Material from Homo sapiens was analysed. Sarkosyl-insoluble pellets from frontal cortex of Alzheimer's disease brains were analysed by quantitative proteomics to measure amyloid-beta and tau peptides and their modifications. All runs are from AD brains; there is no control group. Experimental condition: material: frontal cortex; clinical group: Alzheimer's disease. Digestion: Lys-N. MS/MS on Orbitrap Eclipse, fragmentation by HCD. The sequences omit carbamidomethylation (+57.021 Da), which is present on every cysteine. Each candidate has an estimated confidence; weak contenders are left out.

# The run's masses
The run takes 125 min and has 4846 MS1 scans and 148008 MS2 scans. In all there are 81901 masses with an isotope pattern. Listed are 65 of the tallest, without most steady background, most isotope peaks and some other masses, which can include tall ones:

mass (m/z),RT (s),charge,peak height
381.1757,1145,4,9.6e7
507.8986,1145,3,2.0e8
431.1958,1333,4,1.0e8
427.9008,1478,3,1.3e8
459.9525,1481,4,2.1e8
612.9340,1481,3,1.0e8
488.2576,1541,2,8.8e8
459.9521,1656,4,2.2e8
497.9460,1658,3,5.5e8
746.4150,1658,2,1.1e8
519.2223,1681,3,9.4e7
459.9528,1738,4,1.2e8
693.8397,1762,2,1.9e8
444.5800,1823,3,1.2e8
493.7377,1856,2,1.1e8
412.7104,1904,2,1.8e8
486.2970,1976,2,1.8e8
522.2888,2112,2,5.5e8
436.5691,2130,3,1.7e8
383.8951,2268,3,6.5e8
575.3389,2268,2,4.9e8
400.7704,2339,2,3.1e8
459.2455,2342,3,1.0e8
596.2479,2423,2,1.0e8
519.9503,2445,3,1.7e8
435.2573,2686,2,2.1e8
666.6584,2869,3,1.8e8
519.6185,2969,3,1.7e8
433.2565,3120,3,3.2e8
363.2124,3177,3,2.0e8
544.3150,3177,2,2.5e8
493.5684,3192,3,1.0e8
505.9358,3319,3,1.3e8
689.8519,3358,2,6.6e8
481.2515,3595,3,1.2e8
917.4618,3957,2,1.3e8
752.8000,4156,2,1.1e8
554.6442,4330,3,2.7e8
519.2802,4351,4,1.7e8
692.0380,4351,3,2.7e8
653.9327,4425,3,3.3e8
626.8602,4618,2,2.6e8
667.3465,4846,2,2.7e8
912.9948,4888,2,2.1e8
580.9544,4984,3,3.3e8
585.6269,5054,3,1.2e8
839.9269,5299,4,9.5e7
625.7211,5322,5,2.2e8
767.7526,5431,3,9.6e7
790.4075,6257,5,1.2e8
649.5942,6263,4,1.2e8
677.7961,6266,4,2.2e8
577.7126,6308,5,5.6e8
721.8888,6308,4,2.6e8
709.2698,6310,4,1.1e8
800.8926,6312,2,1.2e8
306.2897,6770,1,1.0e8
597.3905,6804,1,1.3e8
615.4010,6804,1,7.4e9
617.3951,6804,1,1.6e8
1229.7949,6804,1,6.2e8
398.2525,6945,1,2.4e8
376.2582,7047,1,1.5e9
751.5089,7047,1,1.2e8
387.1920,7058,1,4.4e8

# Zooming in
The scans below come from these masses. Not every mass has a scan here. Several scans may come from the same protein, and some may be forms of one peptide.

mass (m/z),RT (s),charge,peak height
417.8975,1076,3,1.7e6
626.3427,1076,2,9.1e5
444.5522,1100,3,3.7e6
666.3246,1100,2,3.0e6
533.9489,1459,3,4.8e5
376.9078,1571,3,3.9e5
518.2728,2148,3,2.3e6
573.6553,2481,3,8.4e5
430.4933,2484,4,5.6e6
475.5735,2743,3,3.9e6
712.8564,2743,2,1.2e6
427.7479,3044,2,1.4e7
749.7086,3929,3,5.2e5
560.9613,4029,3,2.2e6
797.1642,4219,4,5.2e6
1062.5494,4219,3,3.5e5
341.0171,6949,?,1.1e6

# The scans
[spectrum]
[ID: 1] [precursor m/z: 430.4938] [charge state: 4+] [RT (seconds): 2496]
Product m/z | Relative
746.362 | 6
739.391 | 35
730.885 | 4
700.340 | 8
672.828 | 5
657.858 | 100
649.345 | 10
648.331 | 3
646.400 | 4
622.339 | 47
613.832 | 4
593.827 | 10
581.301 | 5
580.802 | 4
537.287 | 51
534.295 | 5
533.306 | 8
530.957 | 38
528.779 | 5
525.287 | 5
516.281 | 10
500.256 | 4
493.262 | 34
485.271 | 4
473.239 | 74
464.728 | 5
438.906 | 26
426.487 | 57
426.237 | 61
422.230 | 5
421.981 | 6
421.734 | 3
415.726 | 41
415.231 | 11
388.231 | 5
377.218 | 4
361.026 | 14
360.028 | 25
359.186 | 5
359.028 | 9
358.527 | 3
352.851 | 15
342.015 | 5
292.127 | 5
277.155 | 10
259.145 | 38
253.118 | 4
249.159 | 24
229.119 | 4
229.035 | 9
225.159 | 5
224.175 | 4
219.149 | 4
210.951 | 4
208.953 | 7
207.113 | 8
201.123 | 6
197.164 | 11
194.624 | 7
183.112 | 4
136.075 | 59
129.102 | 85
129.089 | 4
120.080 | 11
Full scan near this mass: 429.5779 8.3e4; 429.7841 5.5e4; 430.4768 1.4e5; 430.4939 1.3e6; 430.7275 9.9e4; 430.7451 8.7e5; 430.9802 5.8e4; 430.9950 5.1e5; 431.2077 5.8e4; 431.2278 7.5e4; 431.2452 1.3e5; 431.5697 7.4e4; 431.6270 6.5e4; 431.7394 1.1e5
Peptide matches:
  KLYAGLKDLAEERRG	0.99
Assignments: 136.075 -> immonium Y, 194.624 -> y3²⁺, 201.123 -> DL-CO internal, 224.175 -> b2-H2O, 225.159 -> b2-NH3, 229.119 -> DL internal, 249.159 -> LY-CO internal, 259.145 -> y4²⁺, 277.155 -> LY internal, 292.127 -> YAG internal, 358.527 -> y9³⁺, 359.186 -> y6²⁺, 415.231 -> y11³⁺, 415.726 -> y7²⁺, 426.237 -> precursor-NH3⁴⁺, 426.487 -> precursor-NH3⁴⁺ M+1, 438.906 -> y12³⁺, 464.728 -> y8-NH3²⁺, 473.239 -> y8²⁺, 493.262 -> y13³⁺, 500.256 -> y4-NH3, 516.281 -> b5-NH3, 528.779 -> y9-NH3²⁺, 530.957 -> y14³⁺, 533.306 -> b5, 537.287 -> y9²⁺, 593.827 -> y10²⁺, 613.832 -> y11-NH3²⁺, 622.339 -> y11²⁺, 649.345 -> y12-NH3²⁺, 657.858 -> y12²⁺, 700.340 -> y6-NH3, 739.391 -> y13²⁺

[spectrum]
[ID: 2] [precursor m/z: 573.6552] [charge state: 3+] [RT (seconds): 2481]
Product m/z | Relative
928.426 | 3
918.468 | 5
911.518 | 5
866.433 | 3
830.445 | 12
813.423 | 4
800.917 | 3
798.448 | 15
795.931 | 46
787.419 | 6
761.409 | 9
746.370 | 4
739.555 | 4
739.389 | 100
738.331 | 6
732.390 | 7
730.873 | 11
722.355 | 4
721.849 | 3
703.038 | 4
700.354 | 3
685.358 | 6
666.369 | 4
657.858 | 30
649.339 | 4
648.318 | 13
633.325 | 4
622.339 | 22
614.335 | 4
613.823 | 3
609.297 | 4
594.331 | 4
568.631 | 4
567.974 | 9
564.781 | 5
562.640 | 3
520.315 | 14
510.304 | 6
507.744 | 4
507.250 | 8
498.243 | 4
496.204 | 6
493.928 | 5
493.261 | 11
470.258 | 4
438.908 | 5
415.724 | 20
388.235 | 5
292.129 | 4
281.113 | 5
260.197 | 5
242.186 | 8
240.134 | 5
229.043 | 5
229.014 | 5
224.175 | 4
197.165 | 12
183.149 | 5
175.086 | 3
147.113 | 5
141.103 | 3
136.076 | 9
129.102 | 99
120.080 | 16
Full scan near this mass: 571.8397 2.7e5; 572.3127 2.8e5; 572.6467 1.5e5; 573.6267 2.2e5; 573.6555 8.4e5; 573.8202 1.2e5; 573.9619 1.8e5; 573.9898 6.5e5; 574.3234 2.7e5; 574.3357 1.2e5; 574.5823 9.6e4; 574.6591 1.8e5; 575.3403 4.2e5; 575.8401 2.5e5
Same neutral mass as scan 1, in a different charge state and at about the same time. Shared peaks include that scan's y7²⁺, y11²⁺, y12²⁺, y12³⁺, y13²⁺ and y13³⁺.
Peptide matches:
  KLYAGLKDLAEERRG	0.90
Assignments: 136.076 -> immonium Y, 224.175 -> b2-H2O, 242.186 -> b2, 292.129 -> YAG internal, 415.724 -> y7²⁺, 438.908 -> y12³⁺, 493.261 -> y13³⁺, 567.974 -> precursor-NH3³⁺, 613.823 -> y11-NH3²⁺, 622.339 -> y11²⁺, 649.339 -> y12-NH3²⁺, 657.858 -> y12²⁺, 730.873 -> y13-NH3²⁺, 739.389 -> y13²⁺, 787.419 -> y14-NH3²⁺, 795.931 -> y14²⁺, 813.423 -> y7-NH3, 830.445 -> y7

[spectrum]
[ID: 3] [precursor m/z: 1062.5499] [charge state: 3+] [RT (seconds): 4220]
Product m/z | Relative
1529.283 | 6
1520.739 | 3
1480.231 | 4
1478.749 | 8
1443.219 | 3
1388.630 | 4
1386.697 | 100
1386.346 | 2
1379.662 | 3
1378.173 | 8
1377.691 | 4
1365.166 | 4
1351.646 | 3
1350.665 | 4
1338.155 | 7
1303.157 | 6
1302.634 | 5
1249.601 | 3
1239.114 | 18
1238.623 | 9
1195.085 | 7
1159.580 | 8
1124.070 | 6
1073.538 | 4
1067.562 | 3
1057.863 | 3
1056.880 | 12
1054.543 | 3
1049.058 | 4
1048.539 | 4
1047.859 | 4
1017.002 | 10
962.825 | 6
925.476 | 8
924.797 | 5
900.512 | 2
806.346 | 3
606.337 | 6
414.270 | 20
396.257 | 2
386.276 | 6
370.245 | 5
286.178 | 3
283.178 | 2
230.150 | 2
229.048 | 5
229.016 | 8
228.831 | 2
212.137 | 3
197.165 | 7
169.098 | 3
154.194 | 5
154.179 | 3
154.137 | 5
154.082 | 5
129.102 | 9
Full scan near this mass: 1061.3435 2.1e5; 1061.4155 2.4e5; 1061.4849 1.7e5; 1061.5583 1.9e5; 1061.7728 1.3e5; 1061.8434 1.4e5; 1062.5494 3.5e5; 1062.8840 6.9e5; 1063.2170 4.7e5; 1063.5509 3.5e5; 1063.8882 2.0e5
Peptide matches:
  KTALPAQSAATLPARTQETPSAQMEGFLNR	0.99
Assignments: 169.098 -> PA internal, 212.137 -> b2-H2O, 230.150 -> b2, 283.178 -> b3-H2O, 286.178 -> TAL internal, 386.276 -> a4, 396.257 -> b4-H2O, 414.270 -> b4, 606.337 -> y5, 1017.002 -> y18²⁺, 1056.880 -> precursor-NH3³⁺, 1073.538 -> y19²⁺, 1124.070 -> y20²⁺, 1159.580 -> y21²⁺, 1195.085 -> y22²⁺, 1238.623 -> y23²⁺, 1239.114 -> y23²⁺ M+1, 1249.601 -> y11, 1302.634 -> y24²⁺, 1338.155 -> y25²⁺, 1350.665 -> y12, 1377.691 -> y26-H2O²⁺, 1378.173 -> y26-NH3²⁺, 1386.697 -> y26²⁺, 1443.219 -> y27²⁺, 1478.749 -> y28²⁺, 1520.739 -> y29-NH3²⁺, 1529.283 -> y29²⁺

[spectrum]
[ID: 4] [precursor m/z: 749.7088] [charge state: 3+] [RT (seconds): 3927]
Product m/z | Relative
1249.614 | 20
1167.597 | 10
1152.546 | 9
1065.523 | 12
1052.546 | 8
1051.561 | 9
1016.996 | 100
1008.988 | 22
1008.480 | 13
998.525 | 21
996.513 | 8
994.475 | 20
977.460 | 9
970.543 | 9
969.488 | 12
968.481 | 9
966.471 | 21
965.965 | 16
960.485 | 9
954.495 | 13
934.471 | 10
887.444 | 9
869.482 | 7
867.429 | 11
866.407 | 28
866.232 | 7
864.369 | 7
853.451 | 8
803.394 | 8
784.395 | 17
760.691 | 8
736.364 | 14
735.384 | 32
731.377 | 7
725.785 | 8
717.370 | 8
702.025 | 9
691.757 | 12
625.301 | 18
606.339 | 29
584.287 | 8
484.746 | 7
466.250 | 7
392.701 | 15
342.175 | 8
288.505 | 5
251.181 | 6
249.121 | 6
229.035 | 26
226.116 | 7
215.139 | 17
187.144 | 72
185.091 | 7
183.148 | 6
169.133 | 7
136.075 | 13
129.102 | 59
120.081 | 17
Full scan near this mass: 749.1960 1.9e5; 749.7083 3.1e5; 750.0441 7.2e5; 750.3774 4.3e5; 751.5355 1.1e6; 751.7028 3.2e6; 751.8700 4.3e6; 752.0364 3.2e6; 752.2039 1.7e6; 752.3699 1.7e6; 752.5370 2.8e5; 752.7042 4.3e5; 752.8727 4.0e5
Against scan 3, this peptide measures about 938.52 Da lighter. Shared peaks include that scan's y5, y11 and y18²⁺.
Peptide matches:
  TLPARTQETPSAQMEGFLNR	0.90
Assignments: 120.081 -> immonium F, 185.091 -> PS internal, 187.144 -> a2, 215.139 -> b2, 606.339 -> y5, 625.301 -> y11²⁺, 717.370 -> y6-H2O, 735.384 -> y6, 866.407 -> y7, 968.481 -> y17²⁺, 977.460 -> y8-NH3, 994.475 -> y8, 998.525 -> b9, 1008.480 -> y18-NH3²⁺, 1008.988 -> y18-NH3²⁺ M+1, 1016.996 -> y18²⁺, 1065.523 -> y9, 1152.546 -> y10, 1249.614 -> y11

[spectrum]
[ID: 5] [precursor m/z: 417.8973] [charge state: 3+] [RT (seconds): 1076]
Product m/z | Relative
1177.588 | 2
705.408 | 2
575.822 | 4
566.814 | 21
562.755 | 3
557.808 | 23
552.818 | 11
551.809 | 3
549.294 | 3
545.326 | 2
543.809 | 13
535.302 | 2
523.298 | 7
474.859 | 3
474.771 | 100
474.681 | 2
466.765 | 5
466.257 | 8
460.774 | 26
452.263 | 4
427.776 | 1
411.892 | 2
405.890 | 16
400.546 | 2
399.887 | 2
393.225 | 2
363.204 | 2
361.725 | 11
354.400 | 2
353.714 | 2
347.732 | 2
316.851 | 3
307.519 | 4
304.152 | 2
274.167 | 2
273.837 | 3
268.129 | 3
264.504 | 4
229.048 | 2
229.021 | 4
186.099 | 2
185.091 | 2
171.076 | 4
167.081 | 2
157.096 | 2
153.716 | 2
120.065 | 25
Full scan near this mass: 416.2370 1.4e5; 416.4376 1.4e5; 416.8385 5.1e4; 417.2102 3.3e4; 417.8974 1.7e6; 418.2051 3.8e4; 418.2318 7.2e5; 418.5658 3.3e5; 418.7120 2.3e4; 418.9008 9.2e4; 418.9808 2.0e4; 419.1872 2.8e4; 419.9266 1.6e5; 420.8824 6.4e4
Peptide matches:
  KRRPPSPEPST	0.90
Assignments: 120.065 -> y1, 157.096 -> PS-CO internal, 167.081 -> PS-H2O internal, 185.091 -> PS internal, 304.152 -> y3, 361.725 -> b6²⁺, 411.892 -> precursor-H2O³⁺, 466.257 -> b8-NH3²⁺, 474.771 -> b8²⁺, 523.298 -> b9²⁺, 557.808 -> b10-H2O²⁺, 566.814 -> b10²⁺, 705.408 -> b6-NH3

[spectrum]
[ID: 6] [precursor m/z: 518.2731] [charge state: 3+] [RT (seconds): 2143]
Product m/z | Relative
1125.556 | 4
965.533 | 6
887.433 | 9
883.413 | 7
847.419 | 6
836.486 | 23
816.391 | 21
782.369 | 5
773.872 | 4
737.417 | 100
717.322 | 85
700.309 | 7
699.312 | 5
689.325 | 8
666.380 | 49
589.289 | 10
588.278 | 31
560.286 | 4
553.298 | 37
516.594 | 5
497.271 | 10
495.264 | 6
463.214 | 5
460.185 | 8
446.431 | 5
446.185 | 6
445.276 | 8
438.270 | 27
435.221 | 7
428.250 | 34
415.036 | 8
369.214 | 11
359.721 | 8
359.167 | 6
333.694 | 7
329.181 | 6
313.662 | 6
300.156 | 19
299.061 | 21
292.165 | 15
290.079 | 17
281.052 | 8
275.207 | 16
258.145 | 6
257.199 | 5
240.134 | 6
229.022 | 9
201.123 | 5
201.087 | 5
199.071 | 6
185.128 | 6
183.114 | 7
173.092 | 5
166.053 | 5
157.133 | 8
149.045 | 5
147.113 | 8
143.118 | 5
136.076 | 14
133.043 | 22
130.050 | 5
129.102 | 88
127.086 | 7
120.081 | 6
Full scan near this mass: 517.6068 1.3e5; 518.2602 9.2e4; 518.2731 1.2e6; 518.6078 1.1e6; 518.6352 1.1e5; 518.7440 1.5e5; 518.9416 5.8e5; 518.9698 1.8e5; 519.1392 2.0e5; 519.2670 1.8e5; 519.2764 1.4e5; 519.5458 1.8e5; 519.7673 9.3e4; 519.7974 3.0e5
Peptide matches:
  KEAVCEVALDYKK	0.99
Assignments: 129.102 -> y1-H2O, 133.043 -> immonium C(cam), 136.076 -> immonium Y, 147.113 -> y1, 157.133 -> AL-CO internal, 173.092 -> EA-CO internal, 185.128 -> AL internal, 201.087 -> EA internal, 240.134 -> b2-H2O, 257.199 -> y2-H2O, 258.145 -> b2, 275.207 -> y2, 290.079 -> CE internal, 292.165 -> YK internal, 300.156 -> EAV internal, 329.181 -> b3, 333.694 -> y5²⁺, 359.167 -> b6²⁺, 369.214 -> y6²⁺, 428.250 -> b4, 438.270 -> y3, 460.185 -> EAVC internal, 553.298 -> y4, 560.286 -> a5, 588.278 -> b5, 666.380 -> y5, 689.325 -> a6, 699.312 -> b6-H2O, 717.322 -> b6, 737.417 -> y6, 816.391 -> b7, 836.486 -> y7, 887.433 -> b8, 965.533 -> y8, 1125.556 -> y9

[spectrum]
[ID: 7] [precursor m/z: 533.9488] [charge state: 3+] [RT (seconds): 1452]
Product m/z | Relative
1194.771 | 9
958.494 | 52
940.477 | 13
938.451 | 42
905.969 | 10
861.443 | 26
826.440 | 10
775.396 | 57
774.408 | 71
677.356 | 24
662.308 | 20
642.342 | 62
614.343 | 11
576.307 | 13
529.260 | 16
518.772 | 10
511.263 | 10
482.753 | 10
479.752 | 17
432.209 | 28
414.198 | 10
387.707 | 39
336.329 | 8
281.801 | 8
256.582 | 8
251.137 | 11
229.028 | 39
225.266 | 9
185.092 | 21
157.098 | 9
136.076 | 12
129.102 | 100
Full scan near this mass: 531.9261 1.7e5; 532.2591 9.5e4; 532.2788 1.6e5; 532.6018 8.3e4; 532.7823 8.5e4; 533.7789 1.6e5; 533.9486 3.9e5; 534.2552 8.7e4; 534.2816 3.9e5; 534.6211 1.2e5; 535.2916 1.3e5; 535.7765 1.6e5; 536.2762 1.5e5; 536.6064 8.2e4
Peptide matches:
  KESSPIPSPTSDRKA	0.99
Assignments: 157.098 -> SP-CO internal, 185.092 -> SP internal, 387.707 -> y7²⁺, 414.198 -> b4-H2O, 432.209 -> b4, 479.752 -> y9²⁺, 529.260 -> b5, 576.307 -> y5, 642.342 -> b6, 677.356 -> y6, 774.408 -> y7, 826.440 -> b8, 861.443 -> y8, 940.477 -> y9-H2O, 958.494 -> y9

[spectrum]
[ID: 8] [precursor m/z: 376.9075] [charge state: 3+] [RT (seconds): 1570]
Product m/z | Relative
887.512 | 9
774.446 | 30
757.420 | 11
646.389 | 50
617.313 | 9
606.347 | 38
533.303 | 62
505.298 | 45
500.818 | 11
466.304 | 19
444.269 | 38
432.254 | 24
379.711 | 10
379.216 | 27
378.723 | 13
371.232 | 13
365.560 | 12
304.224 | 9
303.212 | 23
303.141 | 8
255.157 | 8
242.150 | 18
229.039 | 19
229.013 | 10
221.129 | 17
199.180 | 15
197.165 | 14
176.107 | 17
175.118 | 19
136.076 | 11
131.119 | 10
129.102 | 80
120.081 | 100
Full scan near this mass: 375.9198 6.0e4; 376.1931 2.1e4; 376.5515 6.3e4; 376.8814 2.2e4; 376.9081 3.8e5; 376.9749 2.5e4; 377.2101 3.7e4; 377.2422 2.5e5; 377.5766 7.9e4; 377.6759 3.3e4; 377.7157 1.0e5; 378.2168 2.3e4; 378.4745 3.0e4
Peptide matches:
  KLLQLTEKR	0.99
Assignments: 175.118 -> y1, 242.150 -> LQ internal, 303.212 -> y2, 371.232 -> precursor-NH3³⁺, 378.723 -> y6-H2O²⁺, 379.216 -> y6-NH3²⁺, 432.254 -> y3, 444.269 -> y7²⁺, 466.304 -> b4-NH3, 533.303 -> y4, 646.389 -> y5, 757.420 -> y6-NH3, 774.446 -> y6

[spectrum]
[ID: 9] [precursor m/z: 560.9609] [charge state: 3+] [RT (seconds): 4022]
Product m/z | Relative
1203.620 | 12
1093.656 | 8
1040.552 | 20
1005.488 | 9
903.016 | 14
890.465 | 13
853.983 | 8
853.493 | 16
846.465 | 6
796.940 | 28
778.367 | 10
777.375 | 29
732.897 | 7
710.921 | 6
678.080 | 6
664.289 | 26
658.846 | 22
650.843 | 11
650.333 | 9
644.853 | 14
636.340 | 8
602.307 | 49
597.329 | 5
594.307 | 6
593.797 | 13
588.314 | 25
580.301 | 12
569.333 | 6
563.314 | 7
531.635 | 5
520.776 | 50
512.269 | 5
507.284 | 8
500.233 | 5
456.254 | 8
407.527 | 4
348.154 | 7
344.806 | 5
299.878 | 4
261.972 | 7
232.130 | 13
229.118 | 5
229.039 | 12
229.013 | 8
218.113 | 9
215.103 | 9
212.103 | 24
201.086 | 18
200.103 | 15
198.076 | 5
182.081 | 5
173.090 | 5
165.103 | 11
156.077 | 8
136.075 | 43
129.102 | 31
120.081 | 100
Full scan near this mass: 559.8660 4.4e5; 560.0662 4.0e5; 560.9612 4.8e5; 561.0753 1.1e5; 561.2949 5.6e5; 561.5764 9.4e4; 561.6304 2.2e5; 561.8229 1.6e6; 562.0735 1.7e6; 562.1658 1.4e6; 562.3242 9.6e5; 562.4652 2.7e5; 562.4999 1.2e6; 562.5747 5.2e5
Peptide matches:
  KLRLNDGNEYLFQA	0.90
Assignments: 120.081 -> immonium F, 136.075 -> immonium Y, 200.103 -> y2-H2O, 201.086 -> y2-NH3, 218.113 -> y2, 348.154 -> y3-NH3, 456.254 -> b8²⁺, 512.269 -> b9-NH3²⁺, 520.776 -> b9²⁺, 593.797 -> b10-NH3²⁺, 602.307 -> b10²⁺, 650.333 -> b11-NH3²⁺, 658.846 -> b11²⁺, 1040.552 -> b9, 1203.620 -> b10

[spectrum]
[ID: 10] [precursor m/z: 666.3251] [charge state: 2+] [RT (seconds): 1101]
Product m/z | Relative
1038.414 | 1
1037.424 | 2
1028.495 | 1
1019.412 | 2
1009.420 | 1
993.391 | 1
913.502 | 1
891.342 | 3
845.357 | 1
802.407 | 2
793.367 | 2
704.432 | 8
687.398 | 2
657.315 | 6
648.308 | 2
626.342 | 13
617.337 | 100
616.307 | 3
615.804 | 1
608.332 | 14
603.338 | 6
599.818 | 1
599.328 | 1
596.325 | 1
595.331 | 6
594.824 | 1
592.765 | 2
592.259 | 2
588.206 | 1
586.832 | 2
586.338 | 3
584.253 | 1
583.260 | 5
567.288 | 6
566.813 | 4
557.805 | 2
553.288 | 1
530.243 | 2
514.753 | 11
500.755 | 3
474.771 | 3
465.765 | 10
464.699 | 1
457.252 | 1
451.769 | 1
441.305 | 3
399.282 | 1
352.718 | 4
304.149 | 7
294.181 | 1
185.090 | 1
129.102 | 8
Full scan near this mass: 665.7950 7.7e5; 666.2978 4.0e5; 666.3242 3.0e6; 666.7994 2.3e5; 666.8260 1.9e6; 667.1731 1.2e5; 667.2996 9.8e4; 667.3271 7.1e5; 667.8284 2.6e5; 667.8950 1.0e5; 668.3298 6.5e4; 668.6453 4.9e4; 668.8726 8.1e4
Peptide matches:
  KRRPPS(ph)PEPST	0.95
Assignments: 185.090 -> PS internal, 304.149 -> y3, 352.718 -> b6-H3PO4²⁺, 441.305 -> b3, 465.765 -> b8-H3PO4²⁺, 514.753 -> b8²⁺, 530.243 -> y5, 553.288 -> y10-H3PO4²⁺, 557.805 -> b10-H3PO4²⁺, 588.206 -> PPS(ph)PE internal, 617.337 -> precursor-H3PO4²⁺, 657.315 -> precursor-H2O²⁺, 704.432 -> b6-H3PO4, 793.367 -> y8-H3PO4, 802.407 -> b6, 891.342 -> y8, 1028.495 -> b8

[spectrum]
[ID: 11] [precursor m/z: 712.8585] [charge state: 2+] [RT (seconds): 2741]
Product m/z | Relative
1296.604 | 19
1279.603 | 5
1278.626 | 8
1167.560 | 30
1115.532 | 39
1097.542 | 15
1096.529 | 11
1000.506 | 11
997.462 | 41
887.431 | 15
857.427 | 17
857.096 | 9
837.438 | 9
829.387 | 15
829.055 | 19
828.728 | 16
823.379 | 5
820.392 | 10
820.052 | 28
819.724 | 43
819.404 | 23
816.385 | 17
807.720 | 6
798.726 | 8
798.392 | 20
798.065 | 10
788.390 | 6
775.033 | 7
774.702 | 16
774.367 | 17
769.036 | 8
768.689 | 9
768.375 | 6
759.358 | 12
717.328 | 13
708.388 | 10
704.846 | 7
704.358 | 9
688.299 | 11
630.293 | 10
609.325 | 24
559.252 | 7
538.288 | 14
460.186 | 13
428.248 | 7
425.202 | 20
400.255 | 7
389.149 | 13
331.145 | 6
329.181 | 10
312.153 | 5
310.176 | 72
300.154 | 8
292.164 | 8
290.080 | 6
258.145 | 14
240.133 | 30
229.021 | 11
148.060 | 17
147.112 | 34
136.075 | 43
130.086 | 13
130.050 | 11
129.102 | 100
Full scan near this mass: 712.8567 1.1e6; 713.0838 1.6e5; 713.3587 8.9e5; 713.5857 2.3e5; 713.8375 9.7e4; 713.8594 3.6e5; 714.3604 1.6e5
Against scan 6, this peptide measures about 128.10 Da lighter. Shared peaks include that scan's b2, b3, b4, b6, b7, b8 and y1. Shifted by that mass: that scan's y3 to 310.176 (y2 here), y4 to 425.202 (y3 here), y5 to 538.288 (y4 here), y6 to 609.325 (y5 here), y7 to 708.388 (y6 here).
Peptide matches:
  KEAVCEVALDYK	0.99
Assignments: 129.102 -> y1-H2O, 130.086 -> y1-NH3, 136.075 -> immonium Y, 147.112 -> y1, 240.133 -> b2-H2O, 258.145 -> b2, 290.080 -> CE internal, 292.164 -> y2-H2O, 300.154 -> EAV internal, 310.176 -> y2, 312.153 -> b3-NH3, 329.181 -> b3, 331.145 -> AVC internal, 389.149 -> VCE internal, 400.255 -> a4, 425.202 -> y3, 428.248 -> b4, 460.186 -> EAVC internal, 538.288 -> y4, 609.325 -> y5, 704.358 -> precursor-NH3²⁺, 708.388 -> y6, 717.328 -> b6, 788.390 -> a7, 798.392 -> b7-H2O, 816.385 -> b7, 820.392 -> y7-NH3, 837.438 -> y7, 887.431 -> b8, 997.462 -> y8, 1000.506 -> b9, 1096.529 -> y9, 1097.542 -> b10-H2O, 1115.532 -> b10, 1167.560 -> y10, 1278.626 -> b11, 1279.603 -> y11-NH3, 1296.604 -> y11

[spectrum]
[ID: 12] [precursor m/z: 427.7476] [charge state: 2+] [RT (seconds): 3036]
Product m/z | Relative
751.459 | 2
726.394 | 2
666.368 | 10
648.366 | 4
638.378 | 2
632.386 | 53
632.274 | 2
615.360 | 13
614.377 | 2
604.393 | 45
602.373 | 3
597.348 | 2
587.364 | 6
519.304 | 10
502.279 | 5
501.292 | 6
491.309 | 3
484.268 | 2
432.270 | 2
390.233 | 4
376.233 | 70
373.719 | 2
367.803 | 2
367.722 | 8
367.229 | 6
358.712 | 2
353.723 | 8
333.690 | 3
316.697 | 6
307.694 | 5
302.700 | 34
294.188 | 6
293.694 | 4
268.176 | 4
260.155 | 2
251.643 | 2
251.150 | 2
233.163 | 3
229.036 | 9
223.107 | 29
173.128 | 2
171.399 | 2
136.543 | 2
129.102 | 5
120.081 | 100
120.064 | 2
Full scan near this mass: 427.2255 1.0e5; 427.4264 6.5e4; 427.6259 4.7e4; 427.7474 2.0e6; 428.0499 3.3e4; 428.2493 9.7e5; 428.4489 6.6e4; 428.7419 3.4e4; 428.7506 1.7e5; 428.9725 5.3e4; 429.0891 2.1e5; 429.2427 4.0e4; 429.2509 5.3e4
Peptide matches:
  KRFSLFG	0.99
Assignments: 120.081 -> immonium F, 223.107 -> y2, 251.150 -> b4-H2O²⁺, 251.643 -> b4-NH3²⁺, 260.155 -> b4²⁺, 268.176 -> b2-NH3, 307.694 -> b5-H2O²⁺, 316.697 -> b5²⁺, 390.233 -> b6²⁺, 432.270 -> b3, 491.309 -> a4, 501.292 -> b4-H2O, 502.279 -> b4-NH3, 519.304 -> b4, 604.393 -> a5, 614.377 -> b5-H2O, 615.360 -> b5-NH3, 632.386 -> b5, 726.394 -> y6

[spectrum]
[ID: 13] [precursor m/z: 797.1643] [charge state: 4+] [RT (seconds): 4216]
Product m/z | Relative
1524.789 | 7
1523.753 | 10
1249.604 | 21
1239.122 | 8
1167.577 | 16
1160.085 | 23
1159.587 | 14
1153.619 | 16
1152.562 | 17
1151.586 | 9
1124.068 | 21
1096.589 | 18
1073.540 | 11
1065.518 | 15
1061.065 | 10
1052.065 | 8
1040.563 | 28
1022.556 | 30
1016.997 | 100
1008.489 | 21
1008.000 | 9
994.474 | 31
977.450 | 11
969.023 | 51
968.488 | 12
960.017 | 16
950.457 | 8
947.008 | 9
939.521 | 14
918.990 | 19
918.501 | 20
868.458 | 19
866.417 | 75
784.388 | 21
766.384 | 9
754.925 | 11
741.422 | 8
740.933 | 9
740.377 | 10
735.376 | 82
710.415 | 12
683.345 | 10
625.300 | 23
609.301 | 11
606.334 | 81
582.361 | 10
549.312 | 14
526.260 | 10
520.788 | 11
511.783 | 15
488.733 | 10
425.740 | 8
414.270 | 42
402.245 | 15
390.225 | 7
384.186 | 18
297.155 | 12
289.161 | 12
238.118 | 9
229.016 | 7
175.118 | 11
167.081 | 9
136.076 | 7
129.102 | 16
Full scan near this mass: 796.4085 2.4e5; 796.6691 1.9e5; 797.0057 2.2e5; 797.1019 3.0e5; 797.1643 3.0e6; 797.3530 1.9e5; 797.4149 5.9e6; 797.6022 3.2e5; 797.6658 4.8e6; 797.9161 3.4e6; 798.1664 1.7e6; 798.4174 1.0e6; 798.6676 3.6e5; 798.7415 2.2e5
Same neutral mass as scan 3, in a different charge state and at about the same time. Recurring here: that scan's b4, y5, y11, y18²⁺, y19²⁺, y20²⁺ and y21²⁺.
Peptide matches:
  KTALPAQSAATLPARTQETPSAQMEGFLNR	0.99
Assignments: 175.118 -> y1, 289.161 -> y2, 297.155 -> PAQ internal, 384.186 -> PAQS internal, 390.225 -> b8-H2O²⁺, 402.245 -> y3, 414.270 -> b4, 425.740 -> b9-H2O²⁺, 488.733 -> y8-H2O²⁺, 511.783 -> b11-H2O²⁺, 520.788 -> b11²⁺, 526.260 -> PAQSAA internal, 549.312 -> y4, 582.361 -> b6, 606.334 -> y5, 625.300 -> y11²⁺, 683.345 -> PARTQE internal, 710.415 -> b7, 735.376 -> y6, 866.417 -> y7, 918.501 -> b18²⁺, 939.521 -> b10, 960.017 -> b19-H2O²⁺, 969.023 -> b19²⁺, 977.450 -> y8-NH3, 994.474 -> y8, 1008.000 -> y18-H2O²⁺, 1008.489 -> y18-NH3²⁺, 1016.997 -> y18²⁺, 1022.556 -> b11-H2O, 1040.563 -> b11, 1052.065 -> b21-H2O²⁺, 1061.065 -> b21²⁺, 1065.518 -> y9, 1073.540 -> y19²⁺, 1096.589 -> b22²⁺, 1124.068 -> y20²⁺, 1152.562 -> y10, 1159.587 -> y21²⁺, 1160.085 -> y21²⁺ M+1, 1249.604 -> y11

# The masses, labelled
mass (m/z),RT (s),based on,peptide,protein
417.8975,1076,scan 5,KRRPPSPEPST,SPTBN1
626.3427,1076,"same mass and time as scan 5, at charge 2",KRRPPSPEPST,SPTBN1
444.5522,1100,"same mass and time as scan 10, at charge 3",KRRPPS(ph)PEPST,SPTBN1
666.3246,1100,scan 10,KRRPPS(ph)PEPST,SPTBN1
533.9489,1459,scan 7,KESSPIPSPTSDRKA,SPTBN1
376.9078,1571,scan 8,KLLQLTEKR,SPTBN1
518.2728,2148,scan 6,KEAVCEVALDYKK,SPTBN1
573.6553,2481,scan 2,KLYAGLKDLAEERRG,SPTBN1
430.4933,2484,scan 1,KLYAGLKDLAEERRG,SPTBN1
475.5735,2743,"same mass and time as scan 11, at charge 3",KEAVCEVALDYK,SPTBN1
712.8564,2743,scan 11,KEAVCEVALDYK,SPTBN1
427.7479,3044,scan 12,KRFSLFG,SPTBN1
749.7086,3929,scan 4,TLPARTQETPSAQMEGFLNR,SPTBN1
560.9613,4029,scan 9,KLRLNDGNEYLFQA,SPTBN1
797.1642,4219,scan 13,KTALPAQSAATLPARTQETPSAQMEGFLNR,SPTBN1
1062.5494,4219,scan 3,KTALPAQSAATLPARTQETPSAQMEGFLNR,SPTBN1
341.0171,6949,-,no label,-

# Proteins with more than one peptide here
- Scans 1, 2, 3, 4, 5, 6, 7, 8, 9, 10, 11, 12 and 13: 10 peptides of Spectrin beta chain, non-erythrocytic 1 (SPTBN1, Q01082). These scans cover residues 1678-1692, 1991-1999, 2097-2107, 2162-2206, 2258-2270, 2276-2289 and 2355-2361 of its 2364 residues.